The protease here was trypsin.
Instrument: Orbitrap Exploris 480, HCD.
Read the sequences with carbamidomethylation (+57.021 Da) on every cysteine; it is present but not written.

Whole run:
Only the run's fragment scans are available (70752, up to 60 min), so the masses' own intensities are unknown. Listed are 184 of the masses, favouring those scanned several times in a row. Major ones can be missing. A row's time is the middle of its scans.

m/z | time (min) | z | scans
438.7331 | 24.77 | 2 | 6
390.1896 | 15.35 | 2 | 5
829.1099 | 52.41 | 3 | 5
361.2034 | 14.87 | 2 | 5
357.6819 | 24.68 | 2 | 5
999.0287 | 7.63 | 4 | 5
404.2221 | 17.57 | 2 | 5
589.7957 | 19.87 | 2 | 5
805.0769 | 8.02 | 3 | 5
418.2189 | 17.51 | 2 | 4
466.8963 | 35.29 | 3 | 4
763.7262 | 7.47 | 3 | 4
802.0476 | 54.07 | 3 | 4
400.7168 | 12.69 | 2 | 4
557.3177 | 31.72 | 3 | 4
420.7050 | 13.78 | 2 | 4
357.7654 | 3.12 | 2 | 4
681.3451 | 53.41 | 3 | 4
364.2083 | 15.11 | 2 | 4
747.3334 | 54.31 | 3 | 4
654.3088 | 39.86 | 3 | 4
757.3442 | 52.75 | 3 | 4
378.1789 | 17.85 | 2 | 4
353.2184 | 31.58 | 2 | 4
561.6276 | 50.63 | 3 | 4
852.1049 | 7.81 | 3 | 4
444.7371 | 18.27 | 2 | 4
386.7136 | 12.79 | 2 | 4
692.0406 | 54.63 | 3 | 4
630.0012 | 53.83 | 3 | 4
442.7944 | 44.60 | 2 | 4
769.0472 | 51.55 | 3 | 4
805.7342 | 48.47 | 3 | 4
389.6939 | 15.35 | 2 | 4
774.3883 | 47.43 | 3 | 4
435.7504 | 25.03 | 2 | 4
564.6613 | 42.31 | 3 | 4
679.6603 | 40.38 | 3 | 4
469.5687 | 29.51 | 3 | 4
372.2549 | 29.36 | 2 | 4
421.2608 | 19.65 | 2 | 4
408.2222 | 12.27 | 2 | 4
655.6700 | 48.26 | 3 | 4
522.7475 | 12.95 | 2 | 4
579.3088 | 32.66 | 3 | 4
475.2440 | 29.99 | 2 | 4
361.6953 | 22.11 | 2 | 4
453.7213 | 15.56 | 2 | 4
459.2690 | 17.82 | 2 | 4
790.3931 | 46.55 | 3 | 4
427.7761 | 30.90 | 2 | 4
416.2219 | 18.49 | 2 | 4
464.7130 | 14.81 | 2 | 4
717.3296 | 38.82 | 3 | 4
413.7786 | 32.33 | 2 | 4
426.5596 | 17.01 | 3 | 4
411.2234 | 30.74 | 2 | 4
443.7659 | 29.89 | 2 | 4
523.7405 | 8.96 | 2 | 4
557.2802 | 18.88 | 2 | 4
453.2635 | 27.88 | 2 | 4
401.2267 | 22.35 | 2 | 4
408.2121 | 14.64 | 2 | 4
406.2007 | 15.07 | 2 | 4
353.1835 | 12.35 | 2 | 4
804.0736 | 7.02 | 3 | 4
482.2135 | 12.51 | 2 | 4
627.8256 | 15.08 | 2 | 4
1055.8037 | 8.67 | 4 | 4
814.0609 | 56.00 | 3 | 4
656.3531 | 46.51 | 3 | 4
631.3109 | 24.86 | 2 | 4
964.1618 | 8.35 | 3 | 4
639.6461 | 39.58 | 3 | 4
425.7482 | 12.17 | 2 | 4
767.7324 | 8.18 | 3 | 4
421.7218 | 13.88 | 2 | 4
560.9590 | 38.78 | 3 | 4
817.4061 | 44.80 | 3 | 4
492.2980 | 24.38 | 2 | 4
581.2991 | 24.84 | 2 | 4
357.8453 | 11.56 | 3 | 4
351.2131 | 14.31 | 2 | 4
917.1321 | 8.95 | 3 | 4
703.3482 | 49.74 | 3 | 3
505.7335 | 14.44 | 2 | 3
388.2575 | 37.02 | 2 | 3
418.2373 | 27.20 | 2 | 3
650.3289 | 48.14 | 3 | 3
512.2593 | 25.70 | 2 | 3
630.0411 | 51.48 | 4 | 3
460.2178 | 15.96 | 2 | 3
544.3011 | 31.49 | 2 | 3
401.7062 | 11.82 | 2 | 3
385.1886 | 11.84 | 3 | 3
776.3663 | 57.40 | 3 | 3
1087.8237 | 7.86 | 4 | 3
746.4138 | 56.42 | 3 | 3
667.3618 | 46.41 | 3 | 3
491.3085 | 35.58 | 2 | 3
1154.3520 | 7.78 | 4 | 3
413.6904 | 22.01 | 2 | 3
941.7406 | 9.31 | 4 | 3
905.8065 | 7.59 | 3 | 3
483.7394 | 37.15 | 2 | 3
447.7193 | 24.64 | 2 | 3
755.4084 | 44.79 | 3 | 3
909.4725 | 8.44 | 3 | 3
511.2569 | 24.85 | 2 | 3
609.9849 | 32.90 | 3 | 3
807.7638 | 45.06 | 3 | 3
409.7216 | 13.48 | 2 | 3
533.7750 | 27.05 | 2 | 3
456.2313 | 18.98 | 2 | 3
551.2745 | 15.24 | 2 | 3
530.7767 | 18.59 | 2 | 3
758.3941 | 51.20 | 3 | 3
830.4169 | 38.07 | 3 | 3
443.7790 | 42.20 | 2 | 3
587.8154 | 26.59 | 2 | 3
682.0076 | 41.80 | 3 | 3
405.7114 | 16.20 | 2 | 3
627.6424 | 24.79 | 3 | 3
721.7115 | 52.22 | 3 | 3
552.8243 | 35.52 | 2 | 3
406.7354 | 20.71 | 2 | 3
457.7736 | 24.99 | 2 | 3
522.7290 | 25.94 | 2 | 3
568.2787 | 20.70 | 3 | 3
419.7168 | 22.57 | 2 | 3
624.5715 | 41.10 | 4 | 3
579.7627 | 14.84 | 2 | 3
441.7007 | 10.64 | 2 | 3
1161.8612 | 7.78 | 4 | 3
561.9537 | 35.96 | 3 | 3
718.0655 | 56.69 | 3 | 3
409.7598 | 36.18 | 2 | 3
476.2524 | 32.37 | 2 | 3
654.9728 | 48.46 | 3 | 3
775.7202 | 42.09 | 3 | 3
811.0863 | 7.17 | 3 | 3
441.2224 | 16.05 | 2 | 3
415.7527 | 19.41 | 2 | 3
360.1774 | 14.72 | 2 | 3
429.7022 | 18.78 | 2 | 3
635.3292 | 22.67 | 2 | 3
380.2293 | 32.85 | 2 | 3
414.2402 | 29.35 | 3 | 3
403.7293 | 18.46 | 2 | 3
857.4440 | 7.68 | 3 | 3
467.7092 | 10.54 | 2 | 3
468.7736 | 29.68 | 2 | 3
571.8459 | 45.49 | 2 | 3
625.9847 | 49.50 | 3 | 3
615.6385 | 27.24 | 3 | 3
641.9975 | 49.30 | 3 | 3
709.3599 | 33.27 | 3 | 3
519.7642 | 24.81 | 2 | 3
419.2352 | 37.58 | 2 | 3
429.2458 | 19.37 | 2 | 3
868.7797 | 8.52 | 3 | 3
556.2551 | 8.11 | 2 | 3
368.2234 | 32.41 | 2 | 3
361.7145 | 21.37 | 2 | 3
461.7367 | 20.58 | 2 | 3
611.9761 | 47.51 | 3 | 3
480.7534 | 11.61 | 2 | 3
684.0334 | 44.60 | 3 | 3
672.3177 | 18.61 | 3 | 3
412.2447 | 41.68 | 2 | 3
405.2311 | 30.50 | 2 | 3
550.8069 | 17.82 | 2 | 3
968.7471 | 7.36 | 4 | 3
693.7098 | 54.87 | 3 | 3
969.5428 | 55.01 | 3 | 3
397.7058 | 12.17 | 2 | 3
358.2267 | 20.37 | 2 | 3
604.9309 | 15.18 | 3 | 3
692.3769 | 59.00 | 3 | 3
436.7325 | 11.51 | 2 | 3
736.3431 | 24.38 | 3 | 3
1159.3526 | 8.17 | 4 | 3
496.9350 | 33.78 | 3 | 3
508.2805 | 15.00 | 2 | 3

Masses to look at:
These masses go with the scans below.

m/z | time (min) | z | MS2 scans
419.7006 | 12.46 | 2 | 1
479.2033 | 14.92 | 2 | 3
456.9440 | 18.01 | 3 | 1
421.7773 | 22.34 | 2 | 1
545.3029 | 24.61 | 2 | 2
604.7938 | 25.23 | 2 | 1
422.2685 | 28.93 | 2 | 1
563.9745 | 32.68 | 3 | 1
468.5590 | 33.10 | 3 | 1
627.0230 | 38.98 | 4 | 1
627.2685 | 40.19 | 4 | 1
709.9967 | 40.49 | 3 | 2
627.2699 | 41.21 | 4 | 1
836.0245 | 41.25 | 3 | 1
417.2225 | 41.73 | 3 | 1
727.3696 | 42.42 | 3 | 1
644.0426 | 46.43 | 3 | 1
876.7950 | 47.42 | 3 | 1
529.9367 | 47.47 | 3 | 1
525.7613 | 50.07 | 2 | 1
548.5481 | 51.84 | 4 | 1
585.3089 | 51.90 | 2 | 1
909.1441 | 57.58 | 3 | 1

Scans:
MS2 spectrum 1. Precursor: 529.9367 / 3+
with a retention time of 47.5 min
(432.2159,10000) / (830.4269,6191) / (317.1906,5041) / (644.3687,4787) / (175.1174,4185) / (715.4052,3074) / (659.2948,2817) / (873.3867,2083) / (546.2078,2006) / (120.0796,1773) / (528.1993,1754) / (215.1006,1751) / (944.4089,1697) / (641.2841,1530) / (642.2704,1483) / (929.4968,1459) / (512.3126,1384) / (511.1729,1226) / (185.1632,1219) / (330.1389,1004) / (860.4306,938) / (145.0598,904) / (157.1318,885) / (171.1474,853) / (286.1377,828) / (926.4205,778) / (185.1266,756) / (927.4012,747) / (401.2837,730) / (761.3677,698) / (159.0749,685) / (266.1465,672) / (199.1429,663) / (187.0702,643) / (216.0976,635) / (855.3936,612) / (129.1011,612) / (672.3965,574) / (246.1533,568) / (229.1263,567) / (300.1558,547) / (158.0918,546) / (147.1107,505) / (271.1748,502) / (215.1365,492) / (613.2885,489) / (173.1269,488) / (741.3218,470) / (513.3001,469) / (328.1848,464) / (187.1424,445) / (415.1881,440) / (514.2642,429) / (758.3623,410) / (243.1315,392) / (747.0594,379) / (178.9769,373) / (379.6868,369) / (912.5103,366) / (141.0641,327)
Hits:
- SGANSEIVDALVDAAR - almost certain
Peak labels: 432.2159 y4 | 830.4269 y8 | 317.1906 y3 | 644.3687 y6 | 175.1174 y1 | 715.4052 y7 | 659.2948 b7 | 873.3867 b9 | 546.2078 b6 | 528.1993 b6-H2O | 215.1006 int VD | 641.2841 b7-H2O | 642.2704 b7-NH3 | 929.4968 y9 | 330.1389 b4 | 145.0598 b2 | 157.1318 int AL-CO | 286.1377 int VDA | 926.4205 b10-H2O | 185.1266 int AL | 927.4012 b10-NH3 | 159.0749 int DA-CO | 266.1465 y5^2+ | 187.0702 int DA | 216.0976 b3 | 246.1533 y2 | 229.1263 y2-NH3 | 300.1558 int DAL | 158.0918 y1-NH3 | 215.1365 int EI-CO | 328.1848 int IVD | 415.1881 y4-NH3 | 514.2642 y5-NH3 | 758.3623 b8 | 243.1315 int EI

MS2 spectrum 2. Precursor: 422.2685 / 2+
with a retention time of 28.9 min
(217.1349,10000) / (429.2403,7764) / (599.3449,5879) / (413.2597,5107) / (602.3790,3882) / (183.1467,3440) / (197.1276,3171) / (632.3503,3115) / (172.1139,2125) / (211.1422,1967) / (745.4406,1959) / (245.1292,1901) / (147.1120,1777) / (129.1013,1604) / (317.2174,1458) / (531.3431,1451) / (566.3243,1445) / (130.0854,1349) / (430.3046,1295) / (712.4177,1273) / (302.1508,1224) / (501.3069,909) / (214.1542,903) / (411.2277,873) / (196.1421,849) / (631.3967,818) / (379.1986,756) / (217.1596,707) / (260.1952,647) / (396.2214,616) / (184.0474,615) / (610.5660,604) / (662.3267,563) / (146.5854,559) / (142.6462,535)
Hits:
- QLATLGLK - almost certain
Peak labels: 413.2597 parent-H2O^2+ | 602.3790 y6 | 147.1120 y1 | 129.1013 y1-H2O | 317.2174 y3 | 531.3431 y5 | 566.3243 b6-H2O | 130.0854 y1-NH3 | 430.3046 y4 | 214.1542 a2 | 260.1952 y2 | 396.2214 b4-H2O

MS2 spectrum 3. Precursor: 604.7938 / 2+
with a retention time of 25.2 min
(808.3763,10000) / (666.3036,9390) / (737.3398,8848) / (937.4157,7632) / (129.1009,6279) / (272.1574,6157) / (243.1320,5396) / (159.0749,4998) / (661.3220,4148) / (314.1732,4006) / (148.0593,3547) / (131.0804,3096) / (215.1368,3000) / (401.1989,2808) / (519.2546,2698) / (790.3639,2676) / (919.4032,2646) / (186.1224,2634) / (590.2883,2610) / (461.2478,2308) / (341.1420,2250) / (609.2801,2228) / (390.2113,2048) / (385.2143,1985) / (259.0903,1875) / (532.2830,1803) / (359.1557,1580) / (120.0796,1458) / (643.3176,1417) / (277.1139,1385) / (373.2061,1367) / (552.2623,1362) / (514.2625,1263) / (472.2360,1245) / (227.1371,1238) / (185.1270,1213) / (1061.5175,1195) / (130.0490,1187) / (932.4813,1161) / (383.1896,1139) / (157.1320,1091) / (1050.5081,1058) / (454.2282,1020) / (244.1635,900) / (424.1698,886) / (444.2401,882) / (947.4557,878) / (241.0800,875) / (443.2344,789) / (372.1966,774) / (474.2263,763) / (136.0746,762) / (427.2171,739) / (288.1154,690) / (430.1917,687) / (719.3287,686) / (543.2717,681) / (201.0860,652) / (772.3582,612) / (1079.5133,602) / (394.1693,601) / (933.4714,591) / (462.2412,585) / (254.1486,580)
Hits:
- SAIEAAGGKFEE - almost certain
Peak labels: 808.3763 y8 | 666.3036 y6 | 737.3398 y7 | 937.4157 y9 | 272.1574 b3 | 243.1320 int IE | 159.0749 b2 | 148.0593 y1 | 131.0804 a2 | 215.1368 int IE-CO | 401.1989 b4 | 790.3639 y8-H2O | 919.4032 y9-H2O | 186.1224 int GK | 609.2801 y5 | 390.2113 int GGKF | 259.0903 y2-H2O | 120.0796 Imm-F | 277.1139 int FE | 373.2061 a4 | 552.2623 y4 | 472.2360 b5 | 185.1270 int AI | 1061.5175 b11 | 130.0490 y1-H2O | 932.4813 b10 | 383.1896 b4-H2O | 157.1320 int AI-CO | 1050.5081 y10 | 454.2282 b5-H2O | 244.1635 a3 | 424.1698 y3 | 444.2401 a5 | 719.3287 y7-H2O | 543.2717 b6 | 201.0860 int EA | 254.1486 b3-H2O

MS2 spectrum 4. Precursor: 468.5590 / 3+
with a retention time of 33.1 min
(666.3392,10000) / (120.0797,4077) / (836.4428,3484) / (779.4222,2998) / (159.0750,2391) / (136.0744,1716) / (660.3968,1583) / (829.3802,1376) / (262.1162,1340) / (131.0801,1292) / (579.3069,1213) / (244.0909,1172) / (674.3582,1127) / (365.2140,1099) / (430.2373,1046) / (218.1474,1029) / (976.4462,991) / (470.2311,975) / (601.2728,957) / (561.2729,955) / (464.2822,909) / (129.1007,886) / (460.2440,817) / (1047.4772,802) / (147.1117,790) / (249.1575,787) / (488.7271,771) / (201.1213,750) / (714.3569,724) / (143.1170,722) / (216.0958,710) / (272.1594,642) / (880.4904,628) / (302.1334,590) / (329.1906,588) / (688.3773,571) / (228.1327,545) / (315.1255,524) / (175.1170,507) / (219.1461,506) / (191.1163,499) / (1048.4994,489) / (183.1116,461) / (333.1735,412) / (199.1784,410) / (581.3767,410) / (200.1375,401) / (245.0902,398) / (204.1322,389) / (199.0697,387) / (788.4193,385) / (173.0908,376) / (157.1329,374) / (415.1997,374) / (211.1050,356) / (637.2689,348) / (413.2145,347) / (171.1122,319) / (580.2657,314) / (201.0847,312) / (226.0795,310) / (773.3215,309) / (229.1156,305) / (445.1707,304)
Hits:
- INEAFDLMHEGK - almost certain
Peak labels: 120.0797 Imm-F | 829.3802 y7 | 976.4462 y8 | 470.2311 y4 | 601.2728 y5 | 129.1007 y1-H2O | 1047.4772 y9 | 147.1117 y1 | 488.7271 y8^2+ | 714.3569 y6 | 228.1327 b2 | 315.1255 int NEA | 333.1735 y3 | 200.1375 a2 | 204.1322 y2 | 211.1050 b2-NH3 | 637.2689 y11-NH3^2+

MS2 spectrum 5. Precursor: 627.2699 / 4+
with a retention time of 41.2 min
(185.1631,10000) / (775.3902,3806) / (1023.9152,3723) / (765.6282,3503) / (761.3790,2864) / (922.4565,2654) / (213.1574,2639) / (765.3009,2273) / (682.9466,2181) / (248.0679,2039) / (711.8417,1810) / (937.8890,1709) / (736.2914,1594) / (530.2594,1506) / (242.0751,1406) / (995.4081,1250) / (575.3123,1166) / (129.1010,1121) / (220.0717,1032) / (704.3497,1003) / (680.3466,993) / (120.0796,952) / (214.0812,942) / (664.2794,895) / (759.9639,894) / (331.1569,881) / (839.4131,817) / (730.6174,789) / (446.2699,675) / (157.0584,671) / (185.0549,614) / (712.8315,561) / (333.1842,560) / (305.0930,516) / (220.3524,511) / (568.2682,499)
Hits:
- VISCGN(deam)GGSHCDAMHFAEELTGR - almost certain
Peak labels: 185.1631 a2 | 775.3902 y7 | 1023.9152 y19^2+ | 765.6282 y21^3+ 13C | 922.4565 y8 | 213.1574 b2 | 765.3009 y21^3+ | 682.9466 y19^3+ | 248.0679 int SC | 937.8890 y17^2+ | 736.2914 y20^3+ | 530.2594 y9^2+ | 995.4081 y18^2+ | 575.3123 y5 | 220.0717 int SC-CO | 704.3497 y6 | 120.0796 Imm-F | 446.2699 y4 | 333.1842 y3

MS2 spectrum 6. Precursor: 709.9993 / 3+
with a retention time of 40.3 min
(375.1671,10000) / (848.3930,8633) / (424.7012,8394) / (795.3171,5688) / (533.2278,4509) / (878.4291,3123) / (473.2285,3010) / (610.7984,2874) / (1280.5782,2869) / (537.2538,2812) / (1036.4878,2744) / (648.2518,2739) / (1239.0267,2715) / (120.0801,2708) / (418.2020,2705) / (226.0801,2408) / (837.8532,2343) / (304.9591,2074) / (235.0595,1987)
Hits:
- RQDHPDVPFQLFDN(deam)GGER - almost certain
Peak labels: 375.1671 b6^2+ | 848.3930 b7 | 424.7012 b7^2+ | 795.3171 y7 | 533.2278 y5 | 473.2285 b8^2+ | 610.7984 b10^2+ | 1280.5782 y11 | 537.2538 b4 | 648.2518 y6 | 120.0801 Imm-F | 418.2020 y4

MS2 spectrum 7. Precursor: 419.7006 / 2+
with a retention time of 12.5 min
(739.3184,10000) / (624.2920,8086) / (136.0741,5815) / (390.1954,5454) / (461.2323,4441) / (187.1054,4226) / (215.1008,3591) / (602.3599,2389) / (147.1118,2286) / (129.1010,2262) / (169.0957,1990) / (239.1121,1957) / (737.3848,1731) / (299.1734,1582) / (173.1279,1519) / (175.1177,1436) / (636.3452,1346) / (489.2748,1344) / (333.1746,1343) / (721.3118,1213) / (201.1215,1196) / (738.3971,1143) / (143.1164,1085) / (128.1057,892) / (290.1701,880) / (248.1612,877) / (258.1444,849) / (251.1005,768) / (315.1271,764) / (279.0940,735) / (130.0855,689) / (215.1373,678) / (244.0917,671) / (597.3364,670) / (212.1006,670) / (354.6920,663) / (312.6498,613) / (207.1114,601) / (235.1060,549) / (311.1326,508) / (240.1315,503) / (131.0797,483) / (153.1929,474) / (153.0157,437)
Hits:
- VDYAGGEK - almost certain
Peak labels: 739.3184 y7 | 624.2920 y6 | 136.0741 Imm-Y | 390.1954 y4 | 461.2323 y5 | 187.1054 a2 | 215.1008 b2 | 147.1118 y1 | 129.1010 y1-H2O | 333.1746 y3 | 721.3118 y7-H2O | 258.1444 y2-H2O | 251.1005 int DY-CO | 315.1271 int AGGE | 279.0940 int DY | 130.0855 y1-NH3 | 244.0917 int GGE | 312.6498 y6^2+ | 207.1114 int YA-CO | 235.1060 int YA

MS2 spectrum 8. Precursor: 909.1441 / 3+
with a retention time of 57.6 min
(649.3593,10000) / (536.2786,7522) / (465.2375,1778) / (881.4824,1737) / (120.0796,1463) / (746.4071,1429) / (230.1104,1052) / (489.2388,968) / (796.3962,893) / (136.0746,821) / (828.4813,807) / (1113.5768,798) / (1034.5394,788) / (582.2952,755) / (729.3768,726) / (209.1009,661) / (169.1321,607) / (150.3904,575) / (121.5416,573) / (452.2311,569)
Hits: not identified

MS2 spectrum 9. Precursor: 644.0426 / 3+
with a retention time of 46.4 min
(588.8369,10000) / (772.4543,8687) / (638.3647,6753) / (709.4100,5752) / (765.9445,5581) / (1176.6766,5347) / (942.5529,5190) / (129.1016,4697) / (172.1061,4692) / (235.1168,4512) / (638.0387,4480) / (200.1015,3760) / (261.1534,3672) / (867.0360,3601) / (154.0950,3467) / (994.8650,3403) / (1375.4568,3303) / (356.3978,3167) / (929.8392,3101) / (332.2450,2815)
Hits:
- QASILAGLPHAVPSLTLNK - highly likely
Peak labels: 588.8369 y11^2+ | 772.4543 y7 | 638.3647 parent-NH3^3+ | 709.4100 y14^2+ | 765.9445 y15^2+ | 1176.6766 y11 | 942.5529 y9 | 129.1016 y1-H2O | 172.1061 a2 | 235.1168 int PH | 638.0387 parent-H2O^3+ | 200.1015 b2 | 261.1534 y2

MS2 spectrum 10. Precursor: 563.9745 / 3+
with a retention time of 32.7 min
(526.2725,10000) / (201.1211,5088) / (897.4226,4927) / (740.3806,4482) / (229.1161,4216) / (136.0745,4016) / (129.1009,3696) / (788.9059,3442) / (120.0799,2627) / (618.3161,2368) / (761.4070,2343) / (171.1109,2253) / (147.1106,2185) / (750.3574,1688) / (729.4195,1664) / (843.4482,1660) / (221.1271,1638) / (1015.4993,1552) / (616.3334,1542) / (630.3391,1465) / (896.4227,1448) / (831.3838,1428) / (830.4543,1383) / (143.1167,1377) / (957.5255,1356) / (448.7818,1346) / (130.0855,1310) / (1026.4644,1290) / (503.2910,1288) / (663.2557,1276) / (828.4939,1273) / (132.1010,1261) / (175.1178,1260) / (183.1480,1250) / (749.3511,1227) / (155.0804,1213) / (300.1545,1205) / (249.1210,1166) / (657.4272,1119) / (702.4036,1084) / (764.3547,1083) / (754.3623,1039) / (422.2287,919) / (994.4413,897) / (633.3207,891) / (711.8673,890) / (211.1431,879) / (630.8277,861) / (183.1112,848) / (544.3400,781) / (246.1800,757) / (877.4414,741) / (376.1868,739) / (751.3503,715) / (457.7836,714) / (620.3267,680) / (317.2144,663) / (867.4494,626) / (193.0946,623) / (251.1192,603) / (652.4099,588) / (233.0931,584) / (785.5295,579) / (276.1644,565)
Hits:
- LPGYTEDEKINIAVK - almost certain
Peak labels: 526.2725 y14^3+ | 740.3806 y13^2+ | 136.0745 Imm-Y | 129.1009 y1-H2O | 788.9059 y14^2+ | 147.1106 y1 | 630.3391 y11^2+ | 448.7818 y8-H2O^2+ | 130.0855 y1-NH3 | 663.2557 int PGYTED | 183.1480 a2 | 657.4272 y6 | 711.8673 y12^2+ | 211.1431 b2 | 544.3400 y5 | 246.1800 y2 | 457.7836 y8^2+ | 317.2144 y3 | 785.5295 y7

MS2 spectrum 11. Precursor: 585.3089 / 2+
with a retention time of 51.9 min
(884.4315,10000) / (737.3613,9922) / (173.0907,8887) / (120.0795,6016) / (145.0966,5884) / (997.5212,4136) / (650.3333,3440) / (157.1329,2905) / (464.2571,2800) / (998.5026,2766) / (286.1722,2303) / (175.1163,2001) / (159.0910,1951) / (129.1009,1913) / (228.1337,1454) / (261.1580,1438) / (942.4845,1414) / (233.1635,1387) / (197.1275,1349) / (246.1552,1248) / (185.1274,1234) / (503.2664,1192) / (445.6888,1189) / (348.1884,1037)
Hits:
- TALFSWAFAR - almost certain
Peak labels: 884.4315 y7 | 737.3613 y6 | 173.0907 b2 | 120.0795 Imm-F | 145.0966 a2 | 997.5212 y8 | 650.3333 y5 | 157.1329 int AL-CO | 464.2571 y4 | 286.1722 b3 | 175.1163 y1 | 159.0910 Imm-W | 261.1580 int LF | 233.1635 int LF-CO | 246.1552 y2 | 185.1274 int AL | 348.1884 int LFS

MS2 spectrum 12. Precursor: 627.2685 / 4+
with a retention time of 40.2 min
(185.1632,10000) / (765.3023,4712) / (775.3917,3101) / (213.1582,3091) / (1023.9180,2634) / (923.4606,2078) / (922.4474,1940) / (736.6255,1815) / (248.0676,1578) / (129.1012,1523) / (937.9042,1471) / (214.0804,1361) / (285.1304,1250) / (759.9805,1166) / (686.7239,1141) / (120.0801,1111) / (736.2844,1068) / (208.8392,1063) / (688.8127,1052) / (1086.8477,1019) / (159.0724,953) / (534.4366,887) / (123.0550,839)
Same precursor as scan 5. Shared peaks include that scan's b2, y7, y8, y17^2+, y19^2+, y20^3+ and y21^3+.
Hits:
- VISCGN(deam)GGSHCDAMHFAEELTGR - highly likely
Peak labels: 185.1632 a2 | 765.3023 y21^3+ | 775.3917 y7 | 213.1582 b2 | 1023.9180 y19^2+ | 922.4474 y8 | 736.6255 y20^3+ 13C | 248.0676 int SC | 937.9042 y17^2+ | 285.1304 int HF | 120.0801 Imm-F | 736.2844 y20^3+ | 688.8127 y12^2+

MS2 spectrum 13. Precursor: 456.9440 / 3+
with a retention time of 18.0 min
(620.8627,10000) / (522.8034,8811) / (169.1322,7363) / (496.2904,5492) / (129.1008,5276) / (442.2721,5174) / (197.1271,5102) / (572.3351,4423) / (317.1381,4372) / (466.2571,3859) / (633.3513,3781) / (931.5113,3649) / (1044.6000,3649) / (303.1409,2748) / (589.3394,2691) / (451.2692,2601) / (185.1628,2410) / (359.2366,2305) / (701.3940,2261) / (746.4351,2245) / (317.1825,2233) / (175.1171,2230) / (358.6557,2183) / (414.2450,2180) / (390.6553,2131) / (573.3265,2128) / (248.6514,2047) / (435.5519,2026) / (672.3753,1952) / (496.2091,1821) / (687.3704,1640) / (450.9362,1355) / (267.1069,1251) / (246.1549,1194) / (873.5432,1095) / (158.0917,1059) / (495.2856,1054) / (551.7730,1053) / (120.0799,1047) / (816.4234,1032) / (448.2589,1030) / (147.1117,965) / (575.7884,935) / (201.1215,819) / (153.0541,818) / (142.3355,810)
Hits:
- KPVLGQLHHLAR - almost certain
Peak labels: 620.8627 y11^2+ | 522.8034 y9^2+ | 169.1322 int PV-CO | 496.2904 y4 | 197.1271 int PV | 572.3351 y10^2+ | 466.2571 y8^2+ | 633.3513 y5 | 931.5113 y8 | 1044.6000 y9 | 589.3394 b11-NH3^2+ | 451.2692 parent-NH3^3+ | 359.2366 y3 | 746.4351 y6 | 317.1825 y5^2+ | 175.1171 y1 | 414.2450 y11^3+ | 248.6514 y4^2+ | 450.9362 parent-H2O^3+ | 246.1549 y2 | 158.0917 y1-NH3 | 495.2856 int PVLGQ

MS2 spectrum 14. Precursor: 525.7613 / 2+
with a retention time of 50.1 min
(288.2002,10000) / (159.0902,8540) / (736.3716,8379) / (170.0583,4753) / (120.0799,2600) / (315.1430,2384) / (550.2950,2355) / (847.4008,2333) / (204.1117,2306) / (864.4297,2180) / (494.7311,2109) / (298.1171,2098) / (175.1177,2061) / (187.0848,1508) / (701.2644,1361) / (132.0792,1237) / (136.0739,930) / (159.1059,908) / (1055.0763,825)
Hits:
- WQWFDIR - almost certain
Peak labels: 288.2002 y2 | 159.0902 Imm-W | 736.3716 y5 | 120.0799 Imm-F | 315.1430 b2 | 550.2950 y4 | 847.4008 y6-NH3 | 864.4297 y6 | 298.1171 b2-NH3 | 175.1177 y1

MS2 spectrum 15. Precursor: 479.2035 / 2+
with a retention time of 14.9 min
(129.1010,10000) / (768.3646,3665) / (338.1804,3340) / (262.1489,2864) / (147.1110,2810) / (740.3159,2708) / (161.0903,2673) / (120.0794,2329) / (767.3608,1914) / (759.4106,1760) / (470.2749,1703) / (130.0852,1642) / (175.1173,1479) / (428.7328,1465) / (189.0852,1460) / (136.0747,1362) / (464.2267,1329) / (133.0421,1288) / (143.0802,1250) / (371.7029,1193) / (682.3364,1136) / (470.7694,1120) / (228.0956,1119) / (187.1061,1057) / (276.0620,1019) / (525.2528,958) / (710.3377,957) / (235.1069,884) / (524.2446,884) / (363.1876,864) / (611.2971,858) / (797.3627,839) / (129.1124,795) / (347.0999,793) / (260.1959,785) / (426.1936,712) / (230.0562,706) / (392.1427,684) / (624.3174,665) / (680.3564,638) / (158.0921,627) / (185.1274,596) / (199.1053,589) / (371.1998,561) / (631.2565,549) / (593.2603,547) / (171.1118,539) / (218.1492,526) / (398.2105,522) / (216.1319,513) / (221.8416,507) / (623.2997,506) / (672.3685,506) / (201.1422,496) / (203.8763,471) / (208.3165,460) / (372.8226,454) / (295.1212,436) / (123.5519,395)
Hits:
- CDAFTTDK - almost certain
Peak labels: 129.1010 y1-H2O | 147.1110 y1 | 120.0794 Imm-F | 130.0852 y1-NH3 | 464.2267 y4 | 133.0421 a1 | 682.3364 y6 | 276.0620 b2 | 363.1876 y3 | 611.2971 y5 | 797.3627 y7 | 347.0999 b3

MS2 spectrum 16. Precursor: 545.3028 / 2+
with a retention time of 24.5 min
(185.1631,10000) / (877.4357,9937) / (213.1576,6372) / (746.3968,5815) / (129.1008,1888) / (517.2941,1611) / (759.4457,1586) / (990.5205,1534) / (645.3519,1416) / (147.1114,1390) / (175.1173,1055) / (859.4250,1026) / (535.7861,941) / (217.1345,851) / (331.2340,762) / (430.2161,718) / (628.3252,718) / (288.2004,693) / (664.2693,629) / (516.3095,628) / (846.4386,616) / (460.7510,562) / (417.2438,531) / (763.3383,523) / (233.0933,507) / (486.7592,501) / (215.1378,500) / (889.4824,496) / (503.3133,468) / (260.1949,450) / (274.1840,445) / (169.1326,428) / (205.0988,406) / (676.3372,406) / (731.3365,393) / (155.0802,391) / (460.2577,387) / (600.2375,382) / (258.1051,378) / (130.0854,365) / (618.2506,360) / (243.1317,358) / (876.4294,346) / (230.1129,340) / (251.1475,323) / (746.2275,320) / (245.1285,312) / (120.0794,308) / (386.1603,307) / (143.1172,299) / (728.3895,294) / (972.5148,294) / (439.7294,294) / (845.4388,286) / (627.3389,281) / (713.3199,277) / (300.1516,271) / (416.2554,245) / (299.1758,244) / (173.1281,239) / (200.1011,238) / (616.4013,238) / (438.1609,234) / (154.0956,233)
Hits:
- VLMTQGEALK - almost certain
Peak labels: 185.1631 a2 | 877.4357 y8 | 213.1576 b2 | 746.3968 y7 | 129.1008 y1-H2O | 517.2941 y5 | 990.5205 y9 | 645.3519 y6 | 147.1114 y1 | 859.4250 y8-H2O | 217.1345 int LM-CO | 331.2340 y3 | 430.2161 y8-H2O^2+ | 628.3252 y6-NH3 | 233.0933 int MT | 486.7592 y9-H2O^2+ | 260.1949 y2 | 205.0988 int MT-CO | 258.1051 int GEA | 130.0854 y1-NH3 | 230.1129 int TQ | 245.1285 int LM | 728.3895 y7-H2O | 972.5148 y9-H2O | 627.3389 y6-H2O

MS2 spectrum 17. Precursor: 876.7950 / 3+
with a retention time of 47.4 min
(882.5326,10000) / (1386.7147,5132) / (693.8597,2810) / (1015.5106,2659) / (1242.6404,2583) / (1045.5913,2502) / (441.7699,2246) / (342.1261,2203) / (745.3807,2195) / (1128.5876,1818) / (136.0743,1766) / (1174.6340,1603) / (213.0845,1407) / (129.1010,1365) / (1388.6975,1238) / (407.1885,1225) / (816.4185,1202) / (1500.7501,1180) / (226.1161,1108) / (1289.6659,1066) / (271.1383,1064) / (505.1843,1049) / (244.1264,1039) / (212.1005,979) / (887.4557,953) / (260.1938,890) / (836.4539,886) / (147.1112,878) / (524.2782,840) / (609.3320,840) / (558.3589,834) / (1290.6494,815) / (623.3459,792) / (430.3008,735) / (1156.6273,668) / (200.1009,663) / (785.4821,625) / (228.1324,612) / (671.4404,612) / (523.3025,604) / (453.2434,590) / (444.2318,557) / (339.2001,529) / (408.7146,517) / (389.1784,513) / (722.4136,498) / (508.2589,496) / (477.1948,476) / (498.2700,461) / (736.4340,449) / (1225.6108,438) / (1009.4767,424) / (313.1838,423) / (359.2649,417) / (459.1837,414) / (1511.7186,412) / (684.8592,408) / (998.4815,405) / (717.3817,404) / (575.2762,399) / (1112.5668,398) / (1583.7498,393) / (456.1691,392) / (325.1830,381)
Hits:
- DKYPAGIAAQINPDEYPNIQAVLK - almost certain
Peak labels: 882.5326 y8 | 1386.7147 y12 | 693.8597 y12^2+ | 1015.5106 b10 | 1242.6404 b12 | 1045.5913 y9 | 441.7699 y8^2+ | 342.1261 int PDE | 745.3807 b7 | 1128.5876 b11 | 136.0743 Imm-Y | 1174.6340 y10 | 213.0845 int PD | 129.1010 y1-H2O | 407.1885 b3 | 816.4185 b8 | 1500.7501 y13 | 226.1161 b2-H2O | 1289.6659 y11 | 271.1383 int AAQ | 505.1843 int PDEY | 244.1264 b2 | 212.1005 int NP | 887.4557 b9 | 260.1938 y2 | 147.1112 y1 | 524.2782 int PNIQA | 558.3589 y5 | 623.3459 int PNIQAV | 430.3008 y4 | 1156.6273 y10-H2O | 200.1009 int AQ | 785.4821 y7 | 228.1324 int IN | 671.4404 y6 | 523.3025 y9^2+ | 453.2434 int QINP | 444.2318 b9^2+ | 339.2001 int PAGI | 408.7146 b8^2+ | 389.1784 b3-H2O | 508.2589 b10^2+ | 1225.6108 b12-NH3 | 313.1838 int AQI | 359.2649 y3 | 684.8592 y12-H2O^2+ | 998.4815 b10-NH3 | 717.3817 a7 | 575.2762 b5 | 1583.7498 b15 | 456.1691 int NPDE | 325.1830 int INP

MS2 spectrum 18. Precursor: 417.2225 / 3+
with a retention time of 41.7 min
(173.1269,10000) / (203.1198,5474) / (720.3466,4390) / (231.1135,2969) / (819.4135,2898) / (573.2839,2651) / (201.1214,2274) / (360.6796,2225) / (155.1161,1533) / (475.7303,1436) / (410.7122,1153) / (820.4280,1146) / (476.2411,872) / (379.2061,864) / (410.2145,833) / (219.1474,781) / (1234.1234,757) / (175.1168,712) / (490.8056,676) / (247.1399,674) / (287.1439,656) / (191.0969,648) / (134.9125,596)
Hits:
- SLVMVFGHGFR - almost certain
Peak labels: 173.1269 a2 | 203.1198 int VM-CO | 720.3466 y6 | 231.1135 int VM | 819.4135 y7 | 573.2839 y5 | 201.1214 b2 | 360.6796 y6^2+ | 475.7303 y8^2+ | 379.2061 y3 | 410.2145 y7^2+ | 219.1474 int VF-CO | 175.1168 y1 | 247.1399 int VF | 287.1439 y5^2+

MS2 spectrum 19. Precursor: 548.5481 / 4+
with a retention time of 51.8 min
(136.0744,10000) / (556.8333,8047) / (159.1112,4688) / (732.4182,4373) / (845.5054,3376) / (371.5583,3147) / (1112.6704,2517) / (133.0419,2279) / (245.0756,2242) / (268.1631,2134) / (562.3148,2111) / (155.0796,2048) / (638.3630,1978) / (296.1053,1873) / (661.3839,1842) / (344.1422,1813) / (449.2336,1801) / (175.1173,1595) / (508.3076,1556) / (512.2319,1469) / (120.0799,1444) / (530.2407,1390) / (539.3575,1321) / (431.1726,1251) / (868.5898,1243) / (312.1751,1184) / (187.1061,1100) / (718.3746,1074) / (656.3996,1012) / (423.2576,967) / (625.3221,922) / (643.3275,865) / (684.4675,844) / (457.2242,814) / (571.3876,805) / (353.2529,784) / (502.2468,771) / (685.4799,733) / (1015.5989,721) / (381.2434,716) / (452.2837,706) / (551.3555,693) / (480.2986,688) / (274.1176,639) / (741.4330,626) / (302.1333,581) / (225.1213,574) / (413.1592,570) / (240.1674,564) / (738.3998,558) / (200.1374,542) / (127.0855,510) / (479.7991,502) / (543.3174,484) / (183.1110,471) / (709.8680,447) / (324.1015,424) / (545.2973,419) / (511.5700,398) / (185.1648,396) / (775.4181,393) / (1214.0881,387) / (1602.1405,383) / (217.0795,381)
Hits:
- SVDEVLLCYPGILAVIHHR - almost certain
Peak labels: 136.0744 Imm-Y | 556.8333 y10^2+ | 159.1112 a2 | 732.4182 y6 | 845.5054 y7 | 371.5583 y10^3+ | 1112.6704 y10 | 133.0419 Imm-C(cam) | 245.0756 int DE | 268.1631 int PGI | 562.3148 y4 | 155.0796 int PG | 638.3630 y11^2+ | 661.3839 y5 | 344.1422 int VDE | 449.2336 y3 | 175.1173 y1 | 508.3076 y9^2+ | 512.2319 b5-H2O | 530.2407 b5 | 431.1726 b4 | 312.1751 y2 | 187.1061 b2 | 718.3746 y12^2+ | 423.2576 y7^2+ | 625.3221 b6-H2O | 643.3275 b6 | 457.2242 int DEVL | 502.2468 a5 | 1015.5989 y9 | 381.2434 int PGIL | 452.2837 int PGILA | 274.1176 int LC | 302.1333 b3 | 225.1213 y3^2+ | 413.1592 b4-H2O | 738.3998 b7-H2O | 127.0855 int PG-CO | 479.7991 y8^2+ | 709.8680 y12-NH3^2+ | 545.2973 y4-NH3 | 217.0795 int DE-CO

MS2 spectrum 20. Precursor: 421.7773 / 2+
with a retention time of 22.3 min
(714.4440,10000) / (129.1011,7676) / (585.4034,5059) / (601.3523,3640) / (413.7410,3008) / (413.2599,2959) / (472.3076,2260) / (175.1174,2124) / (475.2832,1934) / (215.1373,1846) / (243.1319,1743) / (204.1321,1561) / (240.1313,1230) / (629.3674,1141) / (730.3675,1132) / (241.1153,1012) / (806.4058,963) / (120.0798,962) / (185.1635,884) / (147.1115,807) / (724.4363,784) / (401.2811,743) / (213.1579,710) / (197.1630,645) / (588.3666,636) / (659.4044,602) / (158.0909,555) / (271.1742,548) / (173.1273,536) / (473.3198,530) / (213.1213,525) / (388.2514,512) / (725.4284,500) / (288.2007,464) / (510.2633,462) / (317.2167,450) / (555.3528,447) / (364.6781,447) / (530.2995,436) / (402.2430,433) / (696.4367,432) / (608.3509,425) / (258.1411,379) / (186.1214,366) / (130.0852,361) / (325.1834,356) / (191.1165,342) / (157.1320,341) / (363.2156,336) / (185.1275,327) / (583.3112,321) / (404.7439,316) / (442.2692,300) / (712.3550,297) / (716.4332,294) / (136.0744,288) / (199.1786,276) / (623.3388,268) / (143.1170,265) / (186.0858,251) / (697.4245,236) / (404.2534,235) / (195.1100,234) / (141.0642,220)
Hits:
- KEIALLR - highly likely
Peak labels: 714.4440 y6 | 585.4034 y5 | 413.2599 parent-NH3^2+ | 175.1174 y1 | 240.1313 b2-H2O | 241.1153 b2-NH3 | 401.2811 y3 | 158.0909 y1-NH3 | 271.1742 y2-NH3 | 213.1213 b4-NH3^2+ | 288.2007 y2 | 555.3528 b5 | 696.4367 y6-H2O | 258.1411 b2 | 442.2692 b4 | 697.4245 y6-NH3
Likely interfering peptide: QGALSALGK, charge 2, m/z 422.75; its peaks: 147.1115 y1 | 186.0858 b2 | 204.1321 y2 | 317.2167 y3 | 388.2514 y4 | 475.2832 y5 | 588.3666 y6 | 659.4044 y7

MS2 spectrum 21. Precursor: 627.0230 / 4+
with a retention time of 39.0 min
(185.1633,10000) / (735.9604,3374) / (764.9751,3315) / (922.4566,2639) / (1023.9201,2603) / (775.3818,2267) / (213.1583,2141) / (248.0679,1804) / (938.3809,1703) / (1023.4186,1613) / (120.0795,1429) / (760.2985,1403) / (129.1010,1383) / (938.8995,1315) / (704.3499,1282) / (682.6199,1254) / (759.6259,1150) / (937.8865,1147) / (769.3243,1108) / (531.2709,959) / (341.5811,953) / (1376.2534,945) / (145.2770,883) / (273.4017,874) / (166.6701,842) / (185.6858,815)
Relative to scan 12, the neutral mass is about 0.98 Da lighter. The peaks in common include scan 12's b2, y7, y8 and y17^2+. Moved by the same mass, divided by the ion's charge: scan 12's y19^2+ to 1023.4186, y20^3+ to 735.9604, y21^3+ to 764.9751.
Hits:
- VISCGNGGSHCDAMHFAEELTGR - highly likely
Peak labels: 185.1633 a2 | 735.9604 y20^3+ | 764.9751 y21^3+ | 922.4566 y8 | 1023.9201 y19^2+ 13C | 775.3818 y7 | 213.1583 b2 | 248.0679 int SC | 938.3809 y17^2+ 13C | 1023.4186 y19^2+ | 120.0795 Imm-F | 760.2985 y13-NH3^2+ | 704.3499 y6 | 682.6199 y19^3+ | 937.8865 y17^2+

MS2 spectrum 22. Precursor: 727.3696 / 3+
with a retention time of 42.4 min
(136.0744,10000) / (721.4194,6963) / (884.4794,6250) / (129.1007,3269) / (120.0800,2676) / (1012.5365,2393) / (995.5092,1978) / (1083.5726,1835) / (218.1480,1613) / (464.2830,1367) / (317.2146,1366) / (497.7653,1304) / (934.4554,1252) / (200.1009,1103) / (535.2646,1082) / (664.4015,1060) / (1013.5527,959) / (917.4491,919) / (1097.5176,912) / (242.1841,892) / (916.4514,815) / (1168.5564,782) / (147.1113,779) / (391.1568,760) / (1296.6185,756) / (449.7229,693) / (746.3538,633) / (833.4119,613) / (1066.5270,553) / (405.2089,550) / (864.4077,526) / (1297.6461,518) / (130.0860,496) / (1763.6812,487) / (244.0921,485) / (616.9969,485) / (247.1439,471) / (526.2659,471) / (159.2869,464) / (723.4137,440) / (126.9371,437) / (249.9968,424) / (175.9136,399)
Hits:
- LKNEFGGSTYAQYGSLFVAK - almost certain
Peak labels: 136.0744 Imm-Y | 721.4194 y7 | 884.4794 y8 | 129.1007 y1-H2O | 120.0800 Imm-F | 1012.5365 y9 | 995.5092 y9-NH3 | 1083.5726 y10 | 218.1480 y2 | 464.2830 y4 | 317.2146 y3 | 497.7653 y9-H2O^2+ | 934.4554 b9 | 200.1009 int AQ | 664.4015 y6 | 917.4491 b9-H2O 13C | 1097.5176 b10 | 242.1841 b2 | 916.4514 b9-H2O | 1168.5564 b11 | 147.1113 y1 | 391.1568 int NEF | 1296.6185 b12 | 833.4119 b8 | 405.2089 int GSLF | 130.0860 y1-NH3 | 244.0921 int NE | 247.1439 int FV

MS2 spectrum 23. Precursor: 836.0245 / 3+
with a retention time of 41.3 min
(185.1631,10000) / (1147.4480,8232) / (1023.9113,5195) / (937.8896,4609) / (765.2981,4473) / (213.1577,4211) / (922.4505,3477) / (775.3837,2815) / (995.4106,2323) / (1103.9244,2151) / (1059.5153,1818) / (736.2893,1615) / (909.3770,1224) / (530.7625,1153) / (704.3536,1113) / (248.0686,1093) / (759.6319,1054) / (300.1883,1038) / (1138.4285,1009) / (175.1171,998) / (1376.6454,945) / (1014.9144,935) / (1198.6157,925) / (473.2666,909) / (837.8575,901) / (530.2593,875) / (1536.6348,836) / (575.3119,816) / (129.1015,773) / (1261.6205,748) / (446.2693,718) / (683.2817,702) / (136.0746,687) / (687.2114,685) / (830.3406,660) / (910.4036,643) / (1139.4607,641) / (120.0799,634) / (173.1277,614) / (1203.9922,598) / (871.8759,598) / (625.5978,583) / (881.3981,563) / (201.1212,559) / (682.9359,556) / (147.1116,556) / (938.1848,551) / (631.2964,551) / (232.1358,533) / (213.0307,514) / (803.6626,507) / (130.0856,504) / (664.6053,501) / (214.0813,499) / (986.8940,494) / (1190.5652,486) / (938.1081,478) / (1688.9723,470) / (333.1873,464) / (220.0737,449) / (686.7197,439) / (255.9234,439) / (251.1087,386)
The same neutral mass as scan 5, at another charge and at about the same time. Shared peaks include scan 5's y7, y8, y9^2+, y17^2+, y18^2+, y19^2+, y20^3+ and y21^3+.
Hits:
- VISCGN(deam)GGSHCDAMHFAEELTGR - almost certain
Peak labels: 185.1631 a2 | 1147.4480 y21^2+ | 1023.9113 y19^2+ | 937.8896 y17^2+ | 765.2981 y21^3+ | 213.1577 b2 | 922.4505 y8 | 775.3837 y7 | 995.4106 y18^2+ | 1103.9244 y20^2+ | 1059.5153 y9 | 736.2893 y20^3+ | 909.3770 y16^2+ | 530.7625 y9^2+ 13C | 704.3536 y6 | 248.0686 int SC | 300.1883 b3 | 1138.4285 y21-H2O^2+ | 175.1171 y1 | 1014.9144 y19-H2O^2+ | 530.2593 y9^2+ | 1536.6348 y13 | 575.3119 y5 | 446.2693 y4 | 830.3406 parent-NH3^3+ | 120.0799 Imm-F | 173.1277 int IS-CO | 1203.9922 y22^2+ | 871.8759 y15-H2O^2+ | 201.1212 int IS | 631.2964 y11^2+ | 232.1358 y2 | 986.8940 y18-NH3^2+ | 1190.5652 y10 | 333.1873 y3 | 220.0737 int SC-CO

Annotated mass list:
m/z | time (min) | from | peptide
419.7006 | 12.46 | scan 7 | VDYAGGEK
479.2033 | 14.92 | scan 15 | CDAFTTDK
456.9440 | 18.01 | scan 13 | KPVLGQLHHLAR
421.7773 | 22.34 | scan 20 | KEIALLR
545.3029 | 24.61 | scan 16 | VLMTQGEALK
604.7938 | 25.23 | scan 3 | SAIEAAGGKFEE
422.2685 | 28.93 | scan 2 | QLATLGLK
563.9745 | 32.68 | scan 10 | LPGYTEDEKINIAVK
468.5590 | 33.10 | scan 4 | INEAFDLMHEGK
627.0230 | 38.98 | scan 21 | VISCGNGGSHCDAMHFAEELTGR
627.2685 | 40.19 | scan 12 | VISCGN(deam)GGSHCDAMHFAEELTGR
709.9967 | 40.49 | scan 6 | RQDHPDVPFQLFDN(deam)GGER
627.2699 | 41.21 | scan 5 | VISCGN(deam)GGSHCDAMHFAEELTGR
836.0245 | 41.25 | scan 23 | VISCGN(deam)GGSHCDAMHFAEELTGR
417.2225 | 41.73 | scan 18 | SLVMVFGHGFR
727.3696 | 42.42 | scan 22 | LKNEFGGSTYAQYGSLFVAK
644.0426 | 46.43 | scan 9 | QASILAGLPHAVPSLTLNK
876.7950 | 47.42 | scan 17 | DKYPAGIAAQINPDEYPNIQAVLK
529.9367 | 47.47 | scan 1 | SGANSEIVDALVDAAR
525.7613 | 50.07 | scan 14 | WQWFDIR
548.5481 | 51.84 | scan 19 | SVDEVLLCYPGILAVIHHR
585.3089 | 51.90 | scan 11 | TALFSWAFAR
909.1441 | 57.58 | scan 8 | not assigned